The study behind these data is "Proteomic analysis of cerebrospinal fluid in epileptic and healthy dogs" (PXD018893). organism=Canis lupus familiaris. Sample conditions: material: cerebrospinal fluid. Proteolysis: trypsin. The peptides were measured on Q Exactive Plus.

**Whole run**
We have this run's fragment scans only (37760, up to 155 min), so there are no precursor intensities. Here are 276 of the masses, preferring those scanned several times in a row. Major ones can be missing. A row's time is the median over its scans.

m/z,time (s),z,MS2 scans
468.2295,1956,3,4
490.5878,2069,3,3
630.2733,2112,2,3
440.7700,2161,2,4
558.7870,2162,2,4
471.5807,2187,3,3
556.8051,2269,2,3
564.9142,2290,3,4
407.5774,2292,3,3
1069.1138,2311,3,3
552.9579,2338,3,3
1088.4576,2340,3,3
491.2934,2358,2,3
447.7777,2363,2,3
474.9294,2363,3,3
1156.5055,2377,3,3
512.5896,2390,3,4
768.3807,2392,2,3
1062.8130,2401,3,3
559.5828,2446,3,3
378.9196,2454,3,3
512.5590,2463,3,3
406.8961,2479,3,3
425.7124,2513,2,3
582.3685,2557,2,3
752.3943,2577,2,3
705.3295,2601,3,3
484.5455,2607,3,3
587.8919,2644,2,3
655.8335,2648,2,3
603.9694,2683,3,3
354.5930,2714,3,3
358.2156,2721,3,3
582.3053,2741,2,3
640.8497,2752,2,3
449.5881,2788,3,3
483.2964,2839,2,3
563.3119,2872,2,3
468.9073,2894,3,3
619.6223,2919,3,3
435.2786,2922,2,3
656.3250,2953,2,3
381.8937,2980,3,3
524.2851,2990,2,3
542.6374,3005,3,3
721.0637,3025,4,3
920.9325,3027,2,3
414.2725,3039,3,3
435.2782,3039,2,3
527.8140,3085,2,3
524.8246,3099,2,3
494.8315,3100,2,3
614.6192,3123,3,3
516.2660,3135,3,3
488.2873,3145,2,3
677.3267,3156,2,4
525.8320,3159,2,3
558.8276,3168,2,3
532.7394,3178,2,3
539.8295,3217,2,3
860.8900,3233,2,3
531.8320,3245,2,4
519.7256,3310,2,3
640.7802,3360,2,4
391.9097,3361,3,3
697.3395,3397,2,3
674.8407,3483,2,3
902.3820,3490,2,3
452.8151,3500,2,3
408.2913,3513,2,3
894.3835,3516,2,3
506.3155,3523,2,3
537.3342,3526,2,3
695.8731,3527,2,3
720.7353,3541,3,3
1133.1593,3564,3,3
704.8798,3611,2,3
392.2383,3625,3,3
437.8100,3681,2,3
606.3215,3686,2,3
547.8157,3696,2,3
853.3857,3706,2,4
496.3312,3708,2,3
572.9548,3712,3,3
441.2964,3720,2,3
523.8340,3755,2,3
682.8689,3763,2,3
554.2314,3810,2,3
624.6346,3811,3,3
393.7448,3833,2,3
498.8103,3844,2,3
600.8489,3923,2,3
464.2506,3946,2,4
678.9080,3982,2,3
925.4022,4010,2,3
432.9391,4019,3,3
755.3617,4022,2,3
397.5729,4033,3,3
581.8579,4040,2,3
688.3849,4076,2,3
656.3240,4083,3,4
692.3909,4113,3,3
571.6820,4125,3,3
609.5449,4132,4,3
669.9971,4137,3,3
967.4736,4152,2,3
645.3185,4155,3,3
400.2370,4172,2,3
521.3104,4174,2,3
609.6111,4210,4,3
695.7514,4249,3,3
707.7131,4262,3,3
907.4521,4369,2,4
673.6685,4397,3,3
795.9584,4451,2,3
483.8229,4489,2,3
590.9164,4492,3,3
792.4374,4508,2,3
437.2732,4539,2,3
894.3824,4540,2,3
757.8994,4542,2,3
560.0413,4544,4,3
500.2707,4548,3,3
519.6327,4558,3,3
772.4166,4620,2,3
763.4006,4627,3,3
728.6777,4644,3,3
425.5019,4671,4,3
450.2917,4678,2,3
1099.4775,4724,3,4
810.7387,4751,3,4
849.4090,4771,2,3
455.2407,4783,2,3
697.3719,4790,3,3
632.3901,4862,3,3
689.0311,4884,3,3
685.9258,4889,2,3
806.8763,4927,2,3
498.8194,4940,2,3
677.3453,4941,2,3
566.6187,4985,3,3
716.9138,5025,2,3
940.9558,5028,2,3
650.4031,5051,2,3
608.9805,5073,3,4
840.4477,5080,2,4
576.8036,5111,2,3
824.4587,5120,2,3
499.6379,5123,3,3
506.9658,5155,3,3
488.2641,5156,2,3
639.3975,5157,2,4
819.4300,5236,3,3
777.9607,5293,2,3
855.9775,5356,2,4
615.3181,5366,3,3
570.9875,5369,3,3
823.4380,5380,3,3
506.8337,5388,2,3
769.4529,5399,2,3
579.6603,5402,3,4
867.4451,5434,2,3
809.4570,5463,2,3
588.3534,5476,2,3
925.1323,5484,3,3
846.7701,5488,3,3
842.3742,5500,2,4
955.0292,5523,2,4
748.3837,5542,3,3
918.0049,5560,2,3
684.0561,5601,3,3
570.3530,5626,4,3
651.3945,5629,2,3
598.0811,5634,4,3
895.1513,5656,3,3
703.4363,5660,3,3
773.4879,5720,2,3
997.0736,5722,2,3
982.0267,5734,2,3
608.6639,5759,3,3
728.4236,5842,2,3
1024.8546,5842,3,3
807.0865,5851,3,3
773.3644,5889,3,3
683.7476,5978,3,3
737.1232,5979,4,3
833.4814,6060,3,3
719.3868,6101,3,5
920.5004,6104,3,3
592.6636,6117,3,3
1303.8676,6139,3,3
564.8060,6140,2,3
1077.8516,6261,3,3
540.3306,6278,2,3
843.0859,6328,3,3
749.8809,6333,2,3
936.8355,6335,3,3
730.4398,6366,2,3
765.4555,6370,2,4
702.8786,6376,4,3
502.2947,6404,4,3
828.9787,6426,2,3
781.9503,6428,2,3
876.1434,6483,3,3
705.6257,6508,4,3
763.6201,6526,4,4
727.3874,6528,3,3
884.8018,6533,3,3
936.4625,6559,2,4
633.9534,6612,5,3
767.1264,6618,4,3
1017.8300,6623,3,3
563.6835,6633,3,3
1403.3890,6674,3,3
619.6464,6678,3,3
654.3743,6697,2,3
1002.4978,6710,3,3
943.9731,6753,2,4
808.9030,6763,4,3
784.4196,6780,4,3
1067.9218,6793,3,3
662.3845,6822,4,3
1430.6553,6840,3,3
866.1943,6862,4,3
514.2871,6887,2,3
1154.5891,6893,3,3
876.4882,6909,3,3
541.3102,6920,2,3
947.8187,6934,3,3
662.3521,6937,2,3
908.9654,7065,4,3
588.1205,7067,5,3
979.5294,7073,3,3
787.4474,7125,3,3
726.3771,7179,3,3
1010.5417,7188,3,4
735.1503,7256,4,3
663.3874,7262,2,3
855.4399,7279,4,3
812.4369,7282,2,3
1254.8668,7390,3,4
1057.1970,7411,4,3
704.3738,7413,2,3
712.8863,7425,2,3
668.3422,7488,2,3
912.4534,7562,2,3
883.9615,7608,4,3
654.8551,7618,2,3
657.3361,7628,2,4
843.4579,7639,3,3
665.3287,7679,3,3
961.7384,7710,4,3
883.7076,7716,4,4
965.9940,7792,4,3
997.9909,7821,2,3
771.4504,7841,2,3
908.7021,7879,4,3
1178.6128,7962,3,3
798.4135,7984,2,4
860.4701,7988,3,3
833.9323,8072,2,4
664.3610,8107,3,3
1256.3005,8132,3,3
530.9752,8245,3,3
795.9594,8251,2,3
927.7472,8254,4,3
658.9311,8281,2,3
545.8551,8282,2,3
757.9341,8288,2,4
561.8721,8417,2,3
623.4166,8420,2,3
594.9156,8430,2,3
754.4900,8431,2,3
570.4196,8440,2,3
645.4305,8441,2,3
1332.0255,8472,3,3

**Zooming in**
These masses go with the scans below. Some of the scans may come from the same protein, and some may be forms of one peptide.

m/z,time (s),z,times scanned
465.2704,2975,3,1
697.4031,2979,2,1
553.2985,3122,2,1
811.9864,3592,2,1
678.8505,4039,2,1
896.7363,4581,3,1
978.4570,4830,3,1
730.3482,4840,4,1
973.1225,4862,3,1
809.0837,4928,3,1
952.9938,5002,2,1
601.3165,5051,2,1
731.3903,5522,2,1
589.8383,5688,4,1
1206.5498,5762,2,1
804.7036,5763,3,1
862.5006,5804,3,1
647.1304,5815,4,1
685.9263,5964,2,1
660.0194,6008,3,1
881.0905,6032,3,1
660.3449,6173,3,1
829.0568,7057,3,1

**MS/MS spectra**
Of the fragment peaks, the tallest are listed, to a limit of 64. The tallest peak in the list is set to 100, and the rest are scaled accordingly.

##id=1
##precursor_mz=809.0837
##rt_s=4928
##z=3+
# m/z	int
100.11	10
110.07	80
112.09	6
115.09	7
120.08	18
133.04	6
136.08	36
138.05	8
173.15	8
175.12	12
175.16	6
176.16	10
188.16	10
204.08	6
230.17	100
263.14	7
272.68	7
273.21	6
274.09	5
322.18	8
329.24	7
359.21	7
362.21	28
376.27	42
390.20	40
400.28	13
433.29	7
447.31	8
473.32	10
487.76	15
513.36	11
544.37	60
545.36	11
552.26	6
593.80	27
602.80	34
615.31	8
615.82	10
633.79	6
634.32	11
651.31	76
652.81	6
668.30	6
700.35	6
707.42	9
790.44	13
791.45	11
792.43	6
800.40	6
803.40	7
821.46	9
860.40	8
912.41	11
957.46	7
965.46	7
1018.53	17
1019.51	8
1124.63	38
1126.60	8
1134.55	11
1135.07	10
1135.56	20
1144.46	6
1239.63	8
Peptide call: (+229.16)-C(+57.02)PFPSRPDN(+0.98)GFVNYPAK(+229.16)
ID confidence: near certain, 99%
Protein: Beta-2-glycoprotein 1 (APOH, P33703)
Annotated peaks: {"230.17": "tag ion", "651.31": "b9++", "544.37": "y3", "376.27": "y1", "390.20": "b1", "1124.63": "y8", "136.08": "immonium Y", "362.21": "a1", "593.80": "b8++", "120.08": "immonium F", "1018.53": "y16++", "487.76": "b6++", "634.32": "b3", "707.42": "y4", "821.46": "y5", "447.31": "y2", "803.40": "parent-NH3+++", "272.68": "y3++", "800.40": "b5-H2O", "112.09": "immonium R-NH3", "668.30": "internal-PSRPDN(+0.98)", "133.04": "immonium C(cam)"}

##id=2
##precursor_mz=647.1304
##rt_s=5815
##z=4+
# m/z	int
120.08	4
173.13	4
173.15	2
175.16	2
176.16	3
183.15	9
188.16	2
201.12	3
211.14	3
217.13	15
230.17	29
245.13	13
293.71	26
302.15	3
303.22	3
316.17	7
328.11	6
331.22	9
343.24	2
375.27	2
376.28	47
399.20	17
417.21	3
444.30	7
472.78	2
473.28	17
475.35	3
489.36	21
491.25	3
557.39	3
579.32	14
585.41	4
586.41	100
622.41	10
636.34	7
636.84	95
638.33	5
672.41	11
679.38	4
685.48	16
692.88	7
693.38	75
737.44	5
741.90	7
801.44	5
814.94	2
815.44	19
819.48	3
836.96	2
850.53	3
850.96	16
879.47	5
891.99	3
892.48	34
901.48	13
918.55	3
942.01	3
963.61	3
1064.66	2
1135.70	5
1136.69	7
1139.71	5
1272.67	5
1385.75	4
Peptide call: (+229.16)-TC(+57.02)PK(+229.16)PDDIPFATVVPLK(+229.16)
ID confidence: near certain, 99%
Protein: Beta-2-glycoprotein 1 (APOH, P33703)
Annotated peaks: {"586.41": "y3", "636.84": "b7++", "693.38": "b8++", "376.28": "y1", "892.48": "b12-H2O++", "230.17": "tag ion", "293.71": "y3++", "489.36": "y2", "815.44": "b10++", "473.28": "b4++", "850.96": "b11++", "685.48": "y4", "217.13": "internal-PF-CO", "579.32": "b6++", "901.48": "b12++", "245.13": "internal-PF", "183.15": "internal-IP-CO", "331.22": "b1", "316.17": "internal-PFA", "741.90": "b9++", "328.11": "internal-PDD", "1272.67": "b7", "120.08": "immonium F", "1385.75": "b8", "173.13": "internal-TV-CO", "942.01": "b13-H2O++", "491.25": "b2", "201.12": "internal-TV", "417.21": "internal-PFAT", "303.22": "a1", "211.14": "internal-IP", "343.24": "y4++"}
Likely also present: (+229.16)-TLIDFVK(+229.16)/2 at m/z 647.41, with b2 444.30, y2 475.35, b3 557.39, y3 622.41, b4 672.41, y4 737.44, b5 819.48, b6 918.55, y6 963.61

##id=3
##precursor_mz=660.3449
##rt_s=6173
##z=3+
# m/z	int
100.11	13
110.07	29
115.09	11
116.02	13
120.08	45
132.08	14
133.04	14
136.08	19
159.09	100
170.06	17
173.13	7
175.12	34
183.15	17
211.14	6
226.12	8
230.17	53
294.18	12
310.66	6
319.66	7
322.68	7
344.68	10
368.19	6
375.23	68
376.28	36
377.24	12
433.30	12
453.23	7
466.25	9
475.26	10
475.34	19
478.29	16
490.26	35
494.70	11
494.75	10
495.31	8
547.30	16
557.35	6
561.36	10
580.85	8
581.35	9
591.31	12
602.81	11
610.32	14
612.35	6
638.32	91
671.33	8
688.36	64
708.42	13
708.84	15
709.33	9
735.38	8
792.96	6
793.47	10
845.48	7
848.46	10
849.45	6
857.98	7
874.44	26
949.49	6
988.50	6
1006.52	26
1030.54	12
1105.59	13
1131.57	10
Peptide call: (+229.16)-FTC(+57.02)PLTGVWPTN(+0.98)TVR
ID confidence: near certain, 99%
Protein: Beta-2-glycoprotein 1 (APOH, P33703)
Annotated peaks: {"159.09": "immonium W", "638.32": "b3", "375.23": "y3", "688.36": "y6", "230.17": "tag ion", "120.08": "immonium F", "490.26": "y4", "175.12": "y1", "874.44": "y7", "1006.52": "b7", "183.15": "internal-PL-CO", "478.29": "b2", "133.04": "immonium C(cam)", "610.32": "a3", "1105.59": "b8", "1030.54": "y9", "377.24": "b1", "591.31": "y5", "1131.57": "y10", "344.68": "y6++", "848.46": "b5", "671.33": "y6-NH3", "949.49": "b6", "211.14": "internal-PL"}

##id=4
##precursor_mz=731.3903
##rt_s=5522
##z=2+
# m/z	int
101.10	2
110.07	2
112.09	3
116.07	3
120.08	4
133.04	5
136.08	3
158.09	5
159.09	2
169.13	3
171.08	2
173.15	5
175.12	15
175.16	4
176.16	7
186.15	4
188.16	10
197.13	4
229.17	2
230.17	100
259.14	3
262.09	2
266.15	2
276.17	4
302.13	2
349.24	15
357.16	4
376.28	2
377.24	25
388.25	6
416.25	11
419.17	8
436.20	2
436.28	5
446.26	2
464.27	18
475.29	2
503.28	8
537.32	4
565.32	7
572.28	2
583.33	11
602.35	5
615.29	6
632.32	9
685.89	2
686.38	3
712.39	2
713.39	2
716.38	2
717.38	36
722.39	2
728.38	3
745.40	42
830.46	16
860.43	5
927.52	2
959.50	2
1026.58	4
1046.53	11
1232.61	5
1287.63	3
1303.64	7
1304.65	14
Peptide call: (+229.16)-WSVDLPVC(+57.02)TR
ID confidence: near certain, 99%
Protein: Beta-2-glycoprotein 1 (APOH, P33703)
Annotated peaks: {"230.17": "tag ion", "745.40": "y6", "717.38": "b4", "830.46": "b5", "175.12": "y1", "416.25": "b1", "1046.53": "y9", "632.32": "y5", "503.28": "b2", "419.17": "y3-NH3", "388.25": "a1", "615.29": "y5-NH3", "860.43": "y7", "158.09": "y1-NH3", "133.04": "immonium C(cam)", "602.35": "b3", "1026.58": "b7", "276.17": "y2", "357.16": "internal-PVC(+57.02)", "197.13": "internal-PV", "259.14": "y2-NH3", "169.13": "internal-PV-CO", "728.38": "y6-NH3", "112.09": "immonium R-NH3", "959.50": "y8", "159.09": "immonium W", "302.13": "internal-SVD", "262.09": "internal-C(+57.02)T", "927.52": "b6", "722.39": "parent-H2O++", "475.29": "a2", "436.20": "y3"}

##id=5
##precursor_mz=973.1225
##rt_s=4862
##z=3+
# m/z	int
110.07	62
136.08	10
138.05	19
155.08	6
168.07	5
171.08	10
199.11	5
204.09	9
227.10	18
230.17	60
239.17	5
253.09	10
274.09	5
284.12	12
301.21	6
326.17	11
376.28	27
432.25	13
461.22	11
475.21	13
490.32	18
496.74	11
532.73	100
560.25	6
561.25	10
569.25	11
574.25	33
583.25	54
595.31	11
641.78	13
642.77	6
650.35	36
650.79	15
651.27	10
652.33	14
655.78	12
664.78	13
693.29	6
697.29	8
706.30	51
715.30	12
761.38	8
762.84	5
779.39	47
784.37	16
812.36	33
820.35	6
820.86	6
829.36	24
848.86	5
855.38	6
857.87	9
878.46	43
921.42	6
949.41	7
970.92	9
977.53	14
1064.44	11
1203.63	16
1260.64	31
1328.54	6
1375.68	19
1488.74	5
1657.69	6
Peptide call: (+229.16)-AMYGC(+57.02)HDTYTLDGPEVVEC(+57.02)NK(+229.16)
ID confidence: near certain, 99%
Protein: Beta-2-glycoprotein 1 (APOH, P33703)
Annotated peaks: {"532.73": "b7++", "110.07": "immonium H", "230.17": "tag ion", "583.25": "b8++", "706.30": "b10-H2O++", "779.39": "y4", "878.46": "y5", "650.35": "y3", "574.25": "b8-H2O++", "812.36": "b5", "1260.64": "y9", "376.28": "y1", "829.36": "b12++", "1375.68": "y10", "490.32": "y2", "227.10": "internal-PE", "1203.63": "y8", "784.37": "a5", "977.53": "y6", "652.33": "b4", "664.78": "b9++", "432.25": "b2", "475.21": "b6++", "284.12": "internal-GPE", "655.78": "b9-H2O++", "715.30": "b10++", "1064.44": "b7", "595.31": "b3", "326.17": "internal-PEV", "253.09": "internal-HD", "136.08": "immonium Y", "970.92": "b15++", "857.87": "b13++", "761.38": "y4-H2O", "949.41": "b6", "820.86": "b12-H2O++ 13C", "155.08": "internal-GP", "921.42": "a6", "1328.54": "b9", "820.35": "b12-H2O++", "301.21": "b1", "199.11": "internal-PE-CO", "848.86": "b13-H2O++", "1488.74": "y11", "762.84": "b11-H2O++"}

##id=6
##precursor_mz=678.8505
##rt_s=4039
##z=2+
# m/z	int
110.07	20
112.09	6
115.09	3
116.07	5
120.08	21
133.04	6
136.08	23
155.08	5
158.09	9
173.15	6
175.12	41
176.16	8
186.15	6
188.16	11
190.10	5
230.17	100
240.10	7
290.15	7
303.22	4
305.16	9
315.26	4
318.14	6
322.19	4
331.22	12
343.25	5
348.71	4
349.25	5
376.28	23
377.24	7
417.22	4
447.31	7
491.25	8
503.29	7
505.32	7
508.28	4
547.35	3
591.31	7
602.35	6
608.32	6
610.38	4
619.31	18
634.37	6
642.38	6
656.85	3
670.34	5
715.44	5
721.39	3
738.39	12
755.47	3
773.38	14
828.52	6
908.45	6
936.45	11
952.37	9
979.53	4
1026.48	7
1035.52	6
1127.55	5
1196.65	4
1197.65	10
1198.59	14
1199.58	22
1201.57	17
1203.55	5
Peptide call: (+229.16)-TC(+57.02)QPGYVFR
ID confidence: near certain, 99%
Protein: Beta-2-glycoprotein 1 (APOH, P33703)
Annotated peaks: {"230.17": "tag ion", "175.12": "y1", "136.08": "immonium Y", "120.08": "immonium F", "619.31": "b3", "773.38": "b5", "738.39": "y6", "331.22": "b1", "936.45": "b6", "305.16": "y2-NH3", "158.09": "y1-NH3", "491.25": "b2", "591.31": "a3", "1026.48": "y8", "318.14": "internal-PGY", "112.09": "immonium R-NH3", "133.04": "immonium C(cam)", "908.45": "a6", "1035.52": "b7", "670.34": "parent-NH3++", "303.22": "a1", "322.19": "y2"}

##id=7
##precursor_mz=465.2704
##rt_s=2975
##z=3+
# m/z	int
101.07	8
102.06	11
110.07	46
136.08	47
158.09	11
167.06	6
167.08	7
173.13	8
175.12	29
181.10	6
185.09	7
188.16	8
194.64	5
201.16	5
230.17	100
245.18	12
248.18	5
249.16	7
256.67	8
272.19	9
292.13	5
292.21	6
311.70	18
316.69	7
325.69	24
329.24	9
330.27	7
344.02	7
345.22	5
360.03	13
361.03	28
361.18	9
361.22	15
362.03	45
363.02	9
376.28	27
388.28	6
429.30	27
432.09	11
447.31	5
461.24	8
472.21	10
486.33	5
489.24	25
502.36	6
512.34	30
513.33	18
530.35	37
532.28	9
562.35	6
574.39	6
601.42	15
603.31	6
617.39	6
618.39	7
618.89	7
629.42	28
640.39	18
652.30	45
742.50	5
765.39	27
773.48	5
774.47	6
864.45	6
Peptide call: K(+229.16)ATVLYQGER
ID confidence: very likely, 95%
Protein: Beta-2-glycoprotein 1 (APOH, P33703)
Annotated peaks: {"230.17": "tag ion", "136.08": "immonium Y", "652.30": "y5", "530.35": "b3", "512.34": "b3-H2O", "175.12": "y1", "629.42": "b4", "429.30": "b2", "765.39": "y6", "489.24": "y4", "513.33": "b3-NH3", "601.42": "a4", "102.06": "immonium E", "158.09": "y1-NH3", "472.21": "y4-NH3", "361.18": "y3", "101.07": "immonium Q", "256.67": "b3-H2O++", "330.27": "a1", "864.45": "y7", "181.10": "y3++", "502.36": "a3", "742.50": "b5"}

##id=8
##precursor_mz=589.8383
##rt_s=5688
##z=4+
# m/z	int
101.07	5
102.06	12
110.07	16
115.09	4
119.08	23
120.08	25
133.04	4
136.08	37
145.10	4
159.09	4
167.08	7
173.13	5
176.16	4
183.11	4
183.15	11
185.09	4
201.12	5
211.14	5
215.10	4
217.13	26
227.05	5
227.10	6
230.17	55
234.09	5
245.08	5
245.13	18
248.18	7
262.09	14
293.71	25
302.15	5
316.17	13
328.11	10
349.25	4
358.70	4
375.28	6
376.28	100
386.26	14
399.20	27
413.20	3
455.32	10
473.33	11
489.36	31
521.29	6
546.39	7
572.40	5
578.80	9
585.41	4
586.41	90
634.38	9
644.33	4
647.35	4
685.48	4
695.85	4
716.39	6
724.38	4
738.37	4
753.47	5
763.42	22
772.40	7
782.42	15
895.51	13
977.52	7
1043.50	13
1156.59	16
Against scan 2, this peptide measures about 229.17 Da lighter. Recurring here: that scan's y1, y2, y3, y3++ and y4. Shifted by that mass, divided by the ion's charge: scan 2's b2 to 262.09, b4++ to 358.70, b7 to 1043.50, b8 to 1156.59, b8++ to 578.80.
Peptide call: TC(+57.02)PK(+229.16)PDDIPFATVVPLK(+229.16)
ID confidence: near certain, 99%
Protein: Beta-2-glycoprotein 1 (APOH, P33703)
Annotated peaks: {"376.28": "y1", "586.41": "y3", "230.17": "tag ion", "489.36": "y2", "217.13": "internal-PF-CO", "120.08": "immonium F", "293.71": "y3++", "245.13": "internal-PF", "1156.59": "b8", "782.42": "internal-PK(+229.16)PDD", "262.09": "b2", "316.17": "internal-PFA", "895.51": "internal-PK(+229.16)PDDI", "1043.50": "b7", "183.15": "internal-IP-CO", "455.32": "internal-PK(+229.16)", "328.11": "internal-PDD", "578.80": "b8++", "716.39": "b4", "211.14": "internal-IP", "173.13": "internal-TV-CO", "201.12": "internal-TV", "234.09": "a2", "133.04": "immonium C(cam)", "358.70": "b4++", "685.48": "y4", "183.11": "internal-TV-H2O"}

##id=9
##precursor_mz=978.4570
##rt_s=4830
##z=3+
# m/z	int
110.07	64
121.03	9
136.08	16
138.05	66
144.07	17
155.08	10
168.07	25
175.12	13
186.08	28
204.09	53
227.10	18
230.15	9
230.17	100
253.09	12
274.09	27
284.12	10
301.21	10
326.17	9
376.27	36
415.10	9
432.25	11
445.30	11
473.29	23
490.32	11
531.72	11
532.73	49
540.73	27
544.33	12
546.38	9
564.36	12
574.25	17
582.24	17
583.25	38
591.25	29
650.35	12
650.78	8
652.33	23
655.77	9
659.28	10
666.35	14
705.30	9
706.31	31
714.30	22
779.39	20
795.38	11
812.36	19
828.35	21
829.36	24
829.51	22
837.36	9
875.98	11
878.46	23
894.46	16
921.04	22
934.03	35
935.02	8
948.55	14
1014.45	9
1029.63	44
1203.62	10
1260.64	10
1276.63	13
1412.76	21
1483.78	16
Relative to scan 5, the neutral mass is about 16.00 Da heavier. Recurring here: that scan's b5, y1, y2, y3, y4, y5, y8 and y9. Shifted by that mass, divided by the ion's charge: that scan's b7++ to 540.73, b8++ to 591.25, b12++ to 837.36.
Peptide call: (+229.16)-AMYGC(+57.02)H(+15.99)DTYTLDGPEVVEC(+57.02)NK(+229.16)
ID confidence: likely, 65%
Competing matches: (+229.16)-AM(+15.99)YGC(+57.02)HDTYTLDGPEVVEC(+57.02)NK(+229.16) [long shot, 30%]
The peaks do not settle the modification site.
Protein: Beta-2-glycoprotein 1 (APOH, P33703)
Annotated peaks (first sequence): {"230.17": "tag ion", "110.07": "immonium H", "376.27": "y1", "591.25": "b8++", "540.73": "b7++", "878.46": "y5", "473.29": "y2-NH3", "652.33": "b4", "714.30": "b10-H2O++", "828.35": "b12-H2O++", "779.39": "y4", "812.36": "b5", "582.24": "b8-H2O++", "136.08": "immonium Y", "650.35": "y3", "432.25": "b2", "490.32": "y2", "531.72": "b7-H2O++", "1203.62": "y8", "301.21": "b1", "284.12": "internal-GPE", "1260.64": "y9", "326.17": "internal-PEV", "837.36": "b12++"}

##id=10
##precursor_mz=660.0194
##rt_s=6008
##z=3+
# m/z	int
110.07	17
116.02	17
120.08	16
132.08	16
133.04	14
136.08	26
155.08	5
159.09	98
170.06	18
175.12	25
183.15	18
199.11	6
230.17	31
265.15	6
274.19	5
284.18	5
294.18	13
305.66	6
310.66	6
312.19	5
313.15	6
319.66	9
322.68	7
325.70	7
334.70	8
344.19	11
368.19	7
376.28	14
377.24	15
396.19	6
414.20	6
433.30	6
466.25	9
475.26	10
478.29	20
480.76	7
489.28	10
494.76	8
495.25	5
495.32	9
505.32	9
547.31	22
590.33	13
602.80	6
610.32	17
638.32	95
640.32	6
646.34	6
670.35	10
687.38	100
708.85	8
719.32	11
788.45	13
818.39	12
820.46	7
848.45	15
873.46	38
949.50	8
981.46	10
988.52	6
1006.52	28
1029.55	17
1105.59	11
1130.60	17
Relative to scan 3, this peptide measures about 0.98 Da lighter. Shared peaks include scan 3's b1, b2, b3, b5, b6, b7, b8 and y1. Shifted by that mass, divided by the ion's charge: that scan's y4 to 489.28, y5 to 590.33, y6 to 687.38, y6++ to 344.19, y7 to 873.46.
Peptide call: (+229.16)-FTC(+57.02)PLTGVWPTNTVR
ID confidence: near certain, 99%
Protein: Beta-2-glycoprotein 1 (APOH, P33703)
Annotated peaks: {"687.38": "y6", "159.09": "immonium W", "638.32": "b3", "873.46": "y7", "230.17": "tag ion", "1006.52": "b7", "175.12": "y1", "478.29": "b2", "610.32": "a3", "1029.55": "y9", "1130.60": "y10", "120.08": "immonium F", "377.24": "b1", "848.45": "b5", "133.04": "immonium C(cam)", "294.18": "internal-PLT-H2O", "590.33": "y5", "1105.59": "b8", "344.19": "y6++", "670.35": "y6-NH3", "489.28": "y4", "949.50": "b6", "820.46": "a5", "414.20": "internal-PTNT", "313.15": "internal-PTN", "199.11": "internal-PT", "988.52": "b7-H2O", "274.19": "y2", "312.19": "internal-PLT"}

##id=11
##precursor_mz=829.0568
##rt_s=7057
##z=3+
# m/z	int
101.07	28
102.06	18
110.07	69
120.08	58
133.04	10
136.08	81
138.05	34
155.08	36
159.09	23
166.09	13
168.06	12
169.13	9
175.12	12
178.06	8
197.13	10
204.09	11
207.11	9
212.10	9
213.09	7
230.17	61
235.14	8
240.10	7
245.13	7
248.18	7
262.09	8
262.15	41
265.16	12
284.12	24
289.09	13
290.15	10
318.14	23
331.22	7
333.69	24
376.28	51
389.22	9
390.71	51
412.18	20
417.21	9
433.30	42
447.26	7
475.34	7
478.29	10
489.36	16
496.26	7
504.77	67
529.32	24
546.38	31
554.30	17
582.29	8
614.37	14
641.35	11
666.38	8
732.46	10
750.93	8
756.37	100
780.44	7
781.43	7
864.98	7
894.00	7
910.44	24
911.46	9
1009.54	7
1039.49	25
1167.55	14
Peptide call: (+229.16)-TFYDPGEQIAYTC(+57.02)QPGYVF
ID confidence: near certain, 99%
Protein: Beta-2-glycoprotein 1 (APOH, P33703)
Annotated peaks: {"756.37": "b4", "136.08": "immonium Y", "230.17": "tag ion", "120.08": "immonium F", "101.07": "immonium Q", "1039.49": "b7", "910.44": "b6", "318.14": "internal-PGY", "412.18": "internal-PGEQ", "102.06": "immonium E", "1167.55": "b8", "166.09": "y1", "265.16": "y2", "641.35": "b3", "133.04": "immonium C(cam)", "478.29": "b2", "417.21": "internal-PGYV", "582.29": "y5", "331.22": "b1"}

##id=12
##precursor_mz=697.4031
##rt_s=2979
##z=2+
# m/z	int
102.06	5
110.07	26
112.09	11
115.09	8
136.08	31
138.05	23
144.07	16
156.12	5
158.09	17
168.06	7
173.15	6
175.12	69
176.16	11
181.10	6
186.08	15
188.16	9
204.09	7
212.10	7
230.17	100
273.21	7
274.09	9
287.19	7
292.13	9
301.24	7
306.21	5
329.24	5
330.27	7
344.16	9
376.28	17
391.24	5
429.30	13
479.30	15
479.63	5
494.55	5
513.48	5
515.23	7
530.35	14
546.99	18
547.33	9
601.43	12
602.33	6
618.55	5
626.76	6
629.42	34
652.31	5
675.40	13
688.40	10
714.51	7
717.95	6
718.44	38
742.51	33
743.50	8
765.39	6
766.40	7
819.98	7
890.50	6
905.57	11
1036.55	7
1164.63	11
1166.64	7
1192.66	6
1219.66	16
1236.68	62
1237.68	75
Same neutral mass as scan 7, in a different charge state and at about the same time. The peaks in common include that scan's b2, b3, b4, b5, y1, y5 and y6.
Peptide call: K(+229.16)ATVLYQGER
ID confidence: likely, 80%
Competing matches: (+229.16)-KATVLYQGER [long shot, 10%]
The peaks do not settle the modification site.
Protein: Beta-2-glycoprotein 1 (APOH, P33703)
Annotated peaks (first sequence): {"230.17": "tag ion", "175.12": "y1", "629.42": "b4", "742.51": "b5", "136.08": "immonium Y", "158.09": "y1-NH3", "530.35": "b3", "429.30": "b2", "601.43": "a4", "905.57": "b6", "112.09": "immonium R-NH3", "688.40": "parent-H2O++", "344.16": "y3-NH3", "330.27": "a1", "1036.55": "y9", "714.51": "a5", "765.39": "y6", "102.06": "immonium E", "652.31": "y5"}

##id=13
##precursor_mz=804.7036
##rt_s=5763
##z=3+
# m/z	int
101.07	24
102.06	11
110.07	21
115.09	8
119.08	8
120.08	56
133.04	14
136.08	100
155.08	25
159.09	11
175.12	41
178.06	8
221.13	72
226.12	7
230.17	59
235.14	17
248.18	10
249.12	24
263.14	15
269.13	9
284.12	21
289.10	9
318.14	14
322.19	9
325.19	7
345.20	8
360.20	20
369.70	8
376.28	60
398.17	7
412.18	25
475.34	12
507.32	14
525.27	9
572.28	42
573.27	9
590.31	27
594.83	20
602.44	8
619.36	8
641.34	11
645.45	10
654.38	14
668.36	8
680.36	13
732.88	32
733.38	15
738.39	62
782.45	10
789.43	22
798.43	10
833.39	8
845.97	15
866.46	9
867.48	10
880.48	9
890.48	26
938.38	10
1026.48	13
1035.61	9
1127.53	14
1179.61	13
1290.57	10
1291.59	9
Compared with scan 6, this peptide measures about 1055.40 Da heavier. The peaks in common include scan 6's y1, y2, y6 and y8.
Peptide call: TFYDPGEQIAYTC(+57.02)QPGYVFR
ID confidence: near certain, 99%
Protein: Beta-2-glycoprotein 1 (APOH, P33703)
Annotated peaks: {"136.08": "immonium Y", "221.13": "a2", "738.39": "y6", "120.08": "immonium F", "175.12": "y1", "412.18": "b3", "249.12": "b2", "101.07": "immonium Q", "284.12": "internal-PGE", "318.14": "internal-PGY", "1127.53": "y9", "133.04": "immonium C(cam)", "1026.48": "y8", "641.34": "y5", "102.06": "immonium E", "938.38": "b8", "1290.57": "y10", "866.46": "y7", "525.27": "internal-PGEQI", "322.19": "y2", "369.70": "y6++"}

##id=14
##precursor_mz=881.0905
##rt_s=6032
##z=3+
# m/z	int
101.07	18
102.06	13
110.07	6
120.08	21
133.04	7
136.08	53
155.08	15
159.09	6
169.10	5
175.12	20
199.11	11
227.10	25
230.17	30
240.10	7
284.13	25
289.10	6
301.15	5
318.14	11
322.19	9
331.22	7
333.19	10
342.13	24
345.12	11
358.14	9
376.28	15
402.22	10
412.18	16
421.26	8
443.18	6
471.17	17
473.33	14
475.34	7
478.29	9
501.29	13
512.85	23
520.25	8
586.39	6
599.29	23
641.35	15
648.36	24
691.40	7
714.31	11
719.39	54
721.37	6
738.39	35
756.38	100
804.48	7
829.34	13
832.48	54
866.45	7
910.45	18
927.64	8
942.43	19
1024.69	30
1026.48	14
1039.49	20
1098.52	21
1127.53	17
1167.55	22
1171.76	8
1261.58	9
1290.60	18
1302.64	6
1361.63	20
Relative to scan 13, this peptide measures about 229.16 Da heavier. Shared peaks include that scan's y1, y2, y6, y7, y8, y9 and y10. Moved by the same mass: scan 13's b3 to 641.35, b8 to 1167.55.
Peptide call: (+229.16)-TFYDPGEQIAYTC(+57.02)QPGYVFR
ID confidence: near certain, 99%
Protein: Beta-2-glycoprotein 1 (APOH, P33703)
Annotated peaks: {"756.38": "b4", "136.08": "immonium Y", "738.39": "y6", "230.17": "tag ion", "284.13": "internal-PGE", "1167.55": "b8", "120.08": "immonium F", "1039.49": "b7", "175.12": "y1", "1361.63": "y11", "1290.60": "y10", "910.45": "b6", "101.07": "immonium Q", "1127.53": "y9", "412.18": "internal-PGEQ", "641.35": "b3", "1026.48": "y8", "102.06": "immonium E", "318.14": "internal-PGY", "322.19": "y2", "421.26": "y3", "866.45": "y7", "331.22": "b1", "133.04": "immonium C(cam)", "721.37": "y6-NH3"}

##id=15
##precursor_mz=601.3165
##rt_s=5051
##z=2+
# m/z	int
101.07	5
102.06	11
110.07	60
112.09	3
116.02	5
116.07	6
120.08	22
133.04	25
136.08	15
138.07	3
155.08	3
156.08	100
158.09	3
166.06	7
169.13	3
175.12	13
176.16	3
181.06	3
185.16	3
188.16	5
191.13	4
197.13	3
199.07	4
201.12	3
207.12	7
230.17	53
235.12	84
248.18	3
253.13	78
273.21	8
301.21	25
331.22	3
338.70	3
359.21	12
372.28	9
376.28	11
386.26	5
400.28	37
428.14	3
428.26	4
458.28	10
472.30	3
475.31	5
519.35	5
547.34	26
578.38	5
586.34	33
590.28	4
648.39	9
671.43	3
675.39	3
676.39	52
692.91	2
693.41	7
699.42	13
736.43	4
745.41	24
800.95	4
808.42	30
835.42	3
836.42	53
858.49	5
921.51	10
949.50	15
Peptide call: (+229.16)-AVFEC(+57.02)LPH
ID confidence: near certain, 99%
Protein: Beta-2-glycoprotein 1 (APOH, P33703)
Annotated peaks: {"156.08": "y1", "235.12": "y2-H2O", "253.13": "y2", "110.07": "immonium H", "230.17": "tag ion", "836.42": "b5", "676.39": "b4", "400.28": "b2", "808.42": "a5", "547.34": "b3", "301.21": "b1", "133.04": "immonium C(cam)", "120.08": "immonium F", "949.50": "b6", "102.06": "immonium E", "921.51": "a6", "648.39": "a4", "372.28": "a2", "273.21": "a1", "519.35": "a3", "138.07": "y1-H2O"}

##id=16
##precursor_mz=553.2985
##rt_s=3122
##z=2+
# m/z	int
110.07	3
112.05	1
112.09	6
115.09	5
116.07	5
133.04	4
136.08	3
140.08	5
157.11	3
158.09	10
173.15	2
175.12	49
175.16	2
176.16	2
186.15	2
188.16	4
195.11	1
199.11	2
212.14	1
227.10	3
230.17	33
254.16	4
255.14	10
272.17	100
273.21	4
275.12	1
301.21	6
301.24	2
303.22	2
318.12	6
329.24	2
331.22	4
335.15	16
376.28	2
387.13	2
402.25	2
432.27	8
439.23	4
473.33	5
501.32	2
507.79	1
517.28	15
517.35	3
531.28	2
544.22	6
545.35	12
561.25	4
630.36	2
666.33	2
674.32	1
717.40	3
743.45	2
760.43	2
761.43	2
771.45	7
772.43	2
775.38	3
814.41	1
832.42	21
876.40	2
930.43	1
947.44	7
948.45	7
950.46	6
Peptide call: (+229.16)-TTLPEC(+57.02)R
ID confidence: very likely, 95%
Protein: Beta-2-glycoprotein 1 (APOH, P33703)
Annotated peaks: {"175.12": "y1", "230.17": "tag ion", "335.15": "y2", "545.35": "b3", "158.09": "y1-NH3", "432.27": "b2", "771.45": "b5", "112.09": "immonium R-NH3", "318.12": "y2-NH3", "544.22": "y4-NH3", "561.25": "y4", "133.04": "immonium C(cam)", "331.22": "b1", "157.11": "y1-H2O", "775.38": "y6", "517.35": "a3", "303.22": "a1", "743.45": "a5", "387.13": "internal-PEC(+57.02)"}

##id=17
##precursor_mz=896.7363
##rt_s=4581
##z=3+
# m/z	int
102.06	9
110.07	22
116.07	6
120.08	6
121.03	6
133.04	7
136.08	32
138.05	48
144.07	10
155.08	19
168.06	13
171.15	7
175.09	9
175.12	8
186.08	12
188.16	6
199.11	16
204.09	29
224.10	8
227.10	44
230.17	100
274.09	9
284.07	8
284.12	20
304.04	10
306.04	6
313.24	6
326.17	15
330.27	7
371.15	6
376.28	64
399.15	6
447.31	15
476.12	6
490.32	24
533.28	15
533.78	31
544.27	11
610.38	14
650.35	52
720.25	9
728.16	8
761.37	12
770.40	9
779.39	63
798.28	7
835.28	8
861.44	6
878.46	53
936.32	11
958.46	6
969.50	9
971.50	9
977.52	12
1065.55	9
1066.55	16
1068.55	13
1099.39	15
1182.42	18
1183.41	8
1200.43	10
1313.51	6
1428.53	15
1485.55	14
Compared with scan 5, the neutral mass is about 229.16 Da lighter. The peaks in common include scan 5's y1, y2, y3, y4, y5 and y6. Moved by the same mass: that scan's b6 to 720.25, b7 to 835.28, b9 to 1099.39.
Peptide call: AMYGC(+57.02)HDTYTLDGPEVVEC(+57.02)NK(+229.16)
ID confidence: near certain, 99%
Protein: Beta-2-glycoprotein 1 (APOH, P33703)
Annotated peaks: {"230.17": "tag ion", "376.28": "y1", "779.39": "y4", "878.46": "y5", "650.35": "y3", "227.10": "internal-PE", "136.08": "immonium Y", "490.32": "y2", "110.07": "immonium H", "284.12": "internal-GPE", "155.08": "internal-GP", "1182.42": "b10-H2O", "199.11": "internal-PE-CO", "1428.53": "b12", "1099.39": "b9", "1485.55": "b13", "761.37": "y4-H2O", "977.52": "y6", "936.32": "b8", "1200.43": "b10", "102.06": "immonium E", "175.09": "a2", "720.25": "b6", "835.28": "b7", "133.04": "immonium C(cam)", "861.44": "y5-NH3", "1313.51": "b11", "399.15": "internal-DGPE"}

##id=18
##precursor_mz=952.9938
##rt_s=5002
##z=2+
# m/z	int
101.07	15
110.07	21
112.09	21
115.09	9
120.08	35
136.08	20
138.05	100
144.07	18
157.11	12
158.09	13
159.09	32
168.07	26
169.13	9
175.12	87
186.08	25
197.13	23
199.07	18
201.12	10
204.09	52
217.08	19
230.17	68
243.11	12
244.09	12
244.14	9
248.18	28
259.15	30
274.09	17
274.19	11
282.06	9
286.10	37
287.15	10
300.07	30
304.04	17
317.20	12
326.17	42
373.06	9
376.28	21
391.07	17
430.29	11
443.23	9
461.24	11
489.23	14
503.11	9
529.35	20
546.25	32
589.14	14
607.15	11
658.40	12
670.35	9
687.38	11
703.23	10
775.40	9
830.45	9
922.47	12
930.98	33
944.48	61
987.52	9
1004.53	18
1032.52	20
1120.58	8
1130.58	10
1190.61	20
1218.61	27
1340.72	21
Relative to scan 10, this peptide measures about 73.06 Da lighter. The peaks in common include scan 10's y1, y2, y6 and y10. Moved by the same mass: scan 10's b5 to 775.40 (b6 here), b8 to 1032.52 (b9 here).
Peptide call: RFTC(+57.02)PLTGVWPTNTVR
ID confidence: very likely, 90%
Protein: Beta-2-glycoprotein 1 (APOH, P33703)
Annotated peaks: {"175.12": "y1", "944.48": "parent-NH3++", "120.08": "immonium F", "159.09": "immonium W", "1218.61": "b10", "112.09": "immonium R-NH3", "1340.72": "y12", "1032.52": "b9", "1190.61": "a10", "1004.53": "a9", "158.09": "y1-NH3", "157.11": "y1-H2O", "687.38": "y6", "274.19": "y2", "1130.58": "y10", "287.15": "b2-NH3", "670.35": "y6-NH3", "775.40": "b6"}

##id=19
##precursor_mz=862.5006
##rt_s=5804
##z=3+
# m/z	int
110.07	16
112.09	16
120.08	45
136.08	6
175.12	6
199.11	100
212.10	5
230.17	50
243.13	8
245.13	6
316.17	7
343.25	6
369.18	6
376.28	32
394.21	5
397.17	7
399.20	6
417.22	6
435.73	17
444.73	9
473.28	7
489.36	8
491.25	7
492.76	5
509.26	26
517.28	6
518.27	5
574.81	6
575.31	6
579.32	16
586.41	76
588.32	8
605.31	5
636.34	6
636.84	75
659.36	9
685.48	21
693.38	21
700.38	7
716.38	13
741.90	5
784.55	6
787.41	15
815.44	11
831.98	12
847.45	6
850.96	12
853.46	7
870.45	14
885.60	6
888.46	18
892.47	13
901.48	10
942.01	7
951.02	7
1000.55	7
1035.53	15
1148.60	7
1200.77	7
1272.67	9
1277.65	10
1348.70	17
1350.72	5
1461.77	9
The same neutral mass as scan 2, in a different charge state and at about the same time. Shared peaks include scan 2's b9++, b10++, b11++, b12++, y1, y2, y3 and y4.
Peptide call: (+229.16)-TC(+57.02)PK(+229.16)PDDIPFATVVPLK(+229.16)
ID confidence: near certain, 99%
Protein: Beta-2-glycoprotein 1 (APOH, P33703)
Annotated peaks: {"586.41": "y3", "636.84": "b7++", "230.17": "tag ion", "120.08": "immonium F", "376.28": "y1", "693.38": "b8++", "685.48": "y4", "579.32": "b6++", "892.47": "b12-H2O++", "850.96": "b11++", "815.44": "b10++", "901.48": "b12++", "1272.67": "b7", "489.36": "y2", "491.25": "b2", "951.02": "b13++", "1000.55": "b14++", "316.17": "internal-PFA", "942.01": "b13-H2O++", "1200.77": "y9", "473.28": "b4++", "885.60": "y6", "417.22": "internal-PFAT", "784.55": "y5", "245.13": "internal-PF", "741.90": "b9++"}

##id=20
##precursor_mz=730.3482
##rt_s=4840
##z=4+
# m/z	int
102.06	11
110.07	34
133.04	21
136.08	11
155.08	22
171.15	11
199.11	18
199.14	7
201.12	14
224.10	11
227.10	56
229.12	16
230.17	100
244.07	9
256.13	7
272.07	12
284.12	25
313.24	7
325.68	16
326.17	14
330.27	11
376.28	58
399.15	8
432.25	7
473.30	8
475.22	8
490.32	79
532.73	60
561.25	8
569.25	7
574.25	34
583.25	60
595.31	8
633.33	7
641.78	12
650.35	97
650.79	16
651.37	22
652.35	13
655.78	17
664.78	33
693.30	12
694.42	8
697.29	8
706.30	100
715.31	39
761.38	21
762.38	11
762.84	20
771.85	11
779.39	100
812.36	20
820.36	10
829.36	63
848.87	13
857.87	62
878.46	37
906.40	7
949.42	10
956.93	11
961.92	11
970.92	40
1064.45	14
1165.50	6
Peptide call: (+229.16)-AMYGC(+57.02)HDTYTLDGPEVVEC(+57.02)NK(+229.16) at M+1
ID confidence: near certain, 99%
Protein: Beta-2-glycoprotein 1 (APOH, P33703)
Annotated peaks: {"230.17": "tag ion", "706.30": "b10-H2O++", "779.39": "y4", "650.35": "y3", "490.32": "y2", "829.36": "b12++", "857.87": "b13++", "532.73": "b7++", "583.25": "b8++", "376.28": "y1", "227.10": "internal-PE", "970.92": "b15++", "715.31": "b10++", "878.46": "y5", "110.07": "immonium H", "574.25": "b8-H2O++", "664.78": "b9++", "284.12": "internal-GPE", "155.08": "internal-GP", "761.38": "y4-H2O", "133.04": "immonium C(cam)", "762.84": "b11-H2O++", "812.36": "b5", "199.11": "internal-PE-CO", "655.78": "b9-H2O++", "229.12": "internal-LD", "325.68": "y3++", "201.12": "internal-LD-CO", "326.17": "internal-PEV", "1064.45": "b7", "848.87": "b13-H2O++", "136.08": "immonium Y", "102.06": "immonium E", "171.15": "internal-VV-CO", "771.85": "b11++", "961.92": "b15-H2O++", "949.42": "b6", "820.36": "b12-H2O++", "595.31": "b3", "473.30": "y2-NH3", "475.22": "b6++", "399.15": "internal-DGPE", "432.25": "b2", "633.33": "y3-NH3", "199.14": "internal-VV", "906.40": "b14++", "1165.50": "b8"}

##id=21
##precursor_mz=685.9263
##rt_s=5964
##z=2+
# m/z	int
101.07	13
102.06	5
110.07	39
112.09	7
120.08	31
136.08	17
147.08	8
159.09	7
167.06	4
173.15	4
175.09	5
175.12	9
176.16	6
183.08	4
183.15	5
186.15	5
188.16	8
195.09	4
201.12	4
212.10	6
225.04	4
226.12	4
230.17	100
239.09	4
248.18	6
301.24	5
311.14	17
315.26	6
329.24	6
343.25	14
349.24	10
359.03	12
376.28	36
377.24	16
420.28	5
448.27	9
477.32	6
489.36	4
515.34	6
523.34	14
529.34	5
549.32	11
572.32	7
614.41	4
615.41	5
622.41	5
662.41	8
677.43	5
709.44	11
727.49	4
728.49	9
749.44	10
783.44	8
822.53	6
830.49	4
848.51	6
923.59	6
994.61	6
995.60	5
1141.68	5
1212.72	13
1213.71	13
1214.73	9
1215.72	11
Peptide call: (+229.16)-FATLSVFK(+229.16)
ID confidence: near certain, 99%
Protein: Beta-2-glycoprotein 1 (APOH, P33703)
Annotated peaks: {"230.17": "tag ion", "376.28": "y1", "120.08": "immonium F", "377.24": "b1", "523.34": "y2", "709.44": "y4", "549.32": "b3", "349.24": "a1", "749.44": "b5", "448.27": "b2", "662.41": "b4", "822.53": "y5", "994.61": "y7", "923.59": "y6", "848.51": "b6", "622.41": "y3", "420.28": "a2", "830.49": "b6-H2O"}

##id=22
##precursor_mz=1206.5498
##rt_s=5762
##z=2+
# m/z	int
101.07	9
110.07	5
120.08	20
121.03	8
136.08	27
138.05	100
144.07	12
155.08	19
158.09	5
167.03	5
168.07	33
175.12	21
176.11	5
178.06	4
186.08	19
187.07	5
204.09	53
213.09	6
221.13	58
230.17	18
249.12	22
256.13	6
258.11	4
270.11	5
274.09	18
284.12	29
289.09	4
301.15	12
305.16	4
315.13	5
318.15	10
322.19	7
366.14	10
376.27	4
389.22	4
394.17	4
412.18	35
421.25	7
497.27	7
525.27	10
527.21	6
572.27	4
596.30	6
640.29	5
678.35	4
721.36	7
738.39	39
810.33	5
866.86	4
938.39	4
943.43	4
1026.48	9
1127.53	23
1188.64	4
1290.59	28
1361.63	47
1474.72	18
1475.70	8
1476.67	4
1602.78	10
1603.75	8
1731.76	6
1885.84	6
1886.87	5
The same neutral mass as scan 13, in a different charge state and at about the same time. Recurring here: scan 13's b3, b8, y1, y2, y6, y8, y9 and y10.
Peptide call: TFYDPGEQIAYTC(+57.02)QPGYVFR
ID confidence: near certain, 99%
Protein: Beta-2-glycoprotein 1 (APOH, P33703)
Annotated peaks: {"221.13": "a2", "1361.63": "y11", "738.39": "y6", "412.18": "b3", "284.12": "internal-PGE", "1290.59": "y10", "136.08": "immonium Y", "1127.53": "y9", "249.12": "b2", "175.12": "y1", "120.08": "immonium F", "155.08": "internal-PG", "1474.72": "y12", "318.15": "internal-PGY", "1602.78": "y13", "1026.48": "y8", "101.07": "immonium Q", "322.19": "y2", "721.36": "y6-NH3", "421.25": "y3", "213.09": "internal-DP", "527.21": "b4", "596.30": "internal-PGEQIA", "158.09": "y1-NH3", "315.13": "internal-GEQ", "810.33": "b7", "270.11": "internal-DPG", "187.07": "internal-GE", "305.16": "y2-NH3", "258.11": "internal-EQ", "394.17": "b3-H2O", "938.39": "b8", "289.09": "internal-C(+57.02)Q"}

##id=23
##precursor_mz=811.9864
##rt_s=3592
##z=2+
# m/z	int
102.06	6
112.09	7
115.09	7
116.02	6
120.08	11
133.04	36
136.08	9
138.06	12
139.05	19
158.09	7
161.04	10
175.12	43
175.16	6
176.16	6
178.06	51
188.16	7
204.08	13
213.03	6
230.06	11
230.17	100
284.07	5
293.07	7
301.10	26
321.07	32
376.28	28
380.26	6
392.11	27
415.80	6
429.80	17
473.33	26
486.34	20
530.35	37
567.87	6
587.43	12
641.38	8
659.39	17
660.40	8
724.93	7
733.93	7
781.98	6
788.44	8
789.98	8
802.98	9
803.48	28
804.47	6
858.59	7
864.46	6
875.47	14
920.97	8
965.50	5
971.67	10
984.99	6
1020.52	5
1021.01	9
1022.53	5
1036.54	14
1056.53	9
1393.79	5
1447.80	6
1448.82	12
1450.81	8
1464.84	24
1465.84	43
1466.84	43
Relative to scan 7, this peptide measures about 229.17 Da heavier. Recurring here: scan 7's y1 and y7. Moved by the same mass: that scan's b4 to 858.59, b5 to 971.67.
Peptide call: (+229.16)-K(+229.16)ATVLYQGER
ID confidence: near certain, 99%
Protein: Beta-2-glycoprotein 1 (APOH, P33703)
Annotated peaks: {"230.17": "tag ion", "175.12": "y1", "803.48": "parent-NH3++", "486.34": "b5++", "1036.54": "y9", "587.43": "b1", "971.67": "b5", "802.98": "parent-H2O++", "136.08": "immonium Y", "660.40": "b8++", "858.59": "b4", "724.93": "b9++", "158.09": "y1-NH3", "112.09": "immonium R-NH3", "864.46": "y7", "102.06": "immonium E", "567.87": "b6++", "965.50": "y8"}

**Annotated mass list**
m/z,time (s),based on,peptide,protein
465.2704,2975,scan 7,K(+229.16)ATVLYQGER,APOH
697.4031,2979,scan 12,K(+229.16)ATVLYQGER (site uncertain),APOH
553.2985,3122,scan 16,(+229.16)-TTLPEC(+57.02)R,APOH
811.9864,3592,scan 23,(+229.16)-K(+229.16)ATVLYQGER,APOH
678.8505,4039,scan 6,(+229.16)-TC(+57.02)QPGYVFR,APOH
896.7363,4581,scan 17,AMYGC(+57.02)HDTYTLDGPEVVEC(+57.02)NK(+229.16),APOH
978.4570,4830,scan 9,(+229.16)-AMYGC(+57.02)H(+15.99)DTYTLDGPEVVEC(+57.02)NK(+229.16) (site uncertain),APOH
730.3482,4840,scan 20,(+229.16)-AMYGC(+57.02)HDTYTLDGPEVVEC(+57.02)NK(+229.16) at M+1,APOH
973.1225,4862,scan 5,(+229.16)-AMYGC(+57.02)HDTYTLDGPEVVEC(+57.02)NK(+229.16),APOH
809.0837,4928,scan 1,(+229.16)-C(+57.02)PFPSRPDN(+0.98)GFVNYPAK(+229.16),APOH
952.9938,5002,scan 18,RFTC(+57.02)PLTGVWPTNTVR,APOH
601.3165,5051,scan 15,(+229.16)-AVFEC(+57.02)LPH,APOH
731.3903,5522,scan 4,(+229.16)-WSVDLPVC(+57.02)TR,APOH
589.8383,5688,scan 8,TC(+57.02)PK(+229.16)PDDIPFATVVPLK(+229.16),APOH
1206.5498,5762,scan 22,TFYDPGEQIAYTC(+57.02)QPGYVFR,APOH
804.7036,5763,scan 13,TFYDPGEQIAYTC(+57.02)QPGYVFR,APOH
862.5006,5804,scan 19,(+229.16)-TC(+57.02)PK(+229.16)PDDIPFATVVPLK(+229.16),APOH
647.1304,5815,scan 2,(+229.16)-TC(+57.02)PK(+229.16)PDDIPFATVVPLK(+229.16),APOH
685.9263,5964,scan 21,(+229.16)-FATLSVFK(+229.16),APOH
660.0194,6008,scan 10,(+229.16)-FTC(+57.02)PLTGVWPTNTVR,APOH
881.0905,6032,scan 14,(+229.16)-TFYDPGEQIAYTC(+57.02)QPGYVFR,APOH
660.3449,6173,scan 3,(+229.16)-FTC(+57.02)PLTGVWPTN(+0.98)TVR,APOH
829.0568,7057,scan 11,(+229.16)-TFYDPGEQIAYTC(+57.02)QPGYVF,APOH

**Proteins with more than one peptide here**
- Scans 1, 2, 3, 4, 5, 6, 7, 8, 9, 10, 11, 12, 13, 14, 15, 16, 17, 18, 19, 20, 21, 22 and 23: 13 peptides of Beta-2-glycoprotein 1 (APOH, P33703). These scans cover residues 22-58, 63-78, 130-139, 150-157, 170-177, 195-201, 205-221, 230-250 and 270-279 of its 345 residues.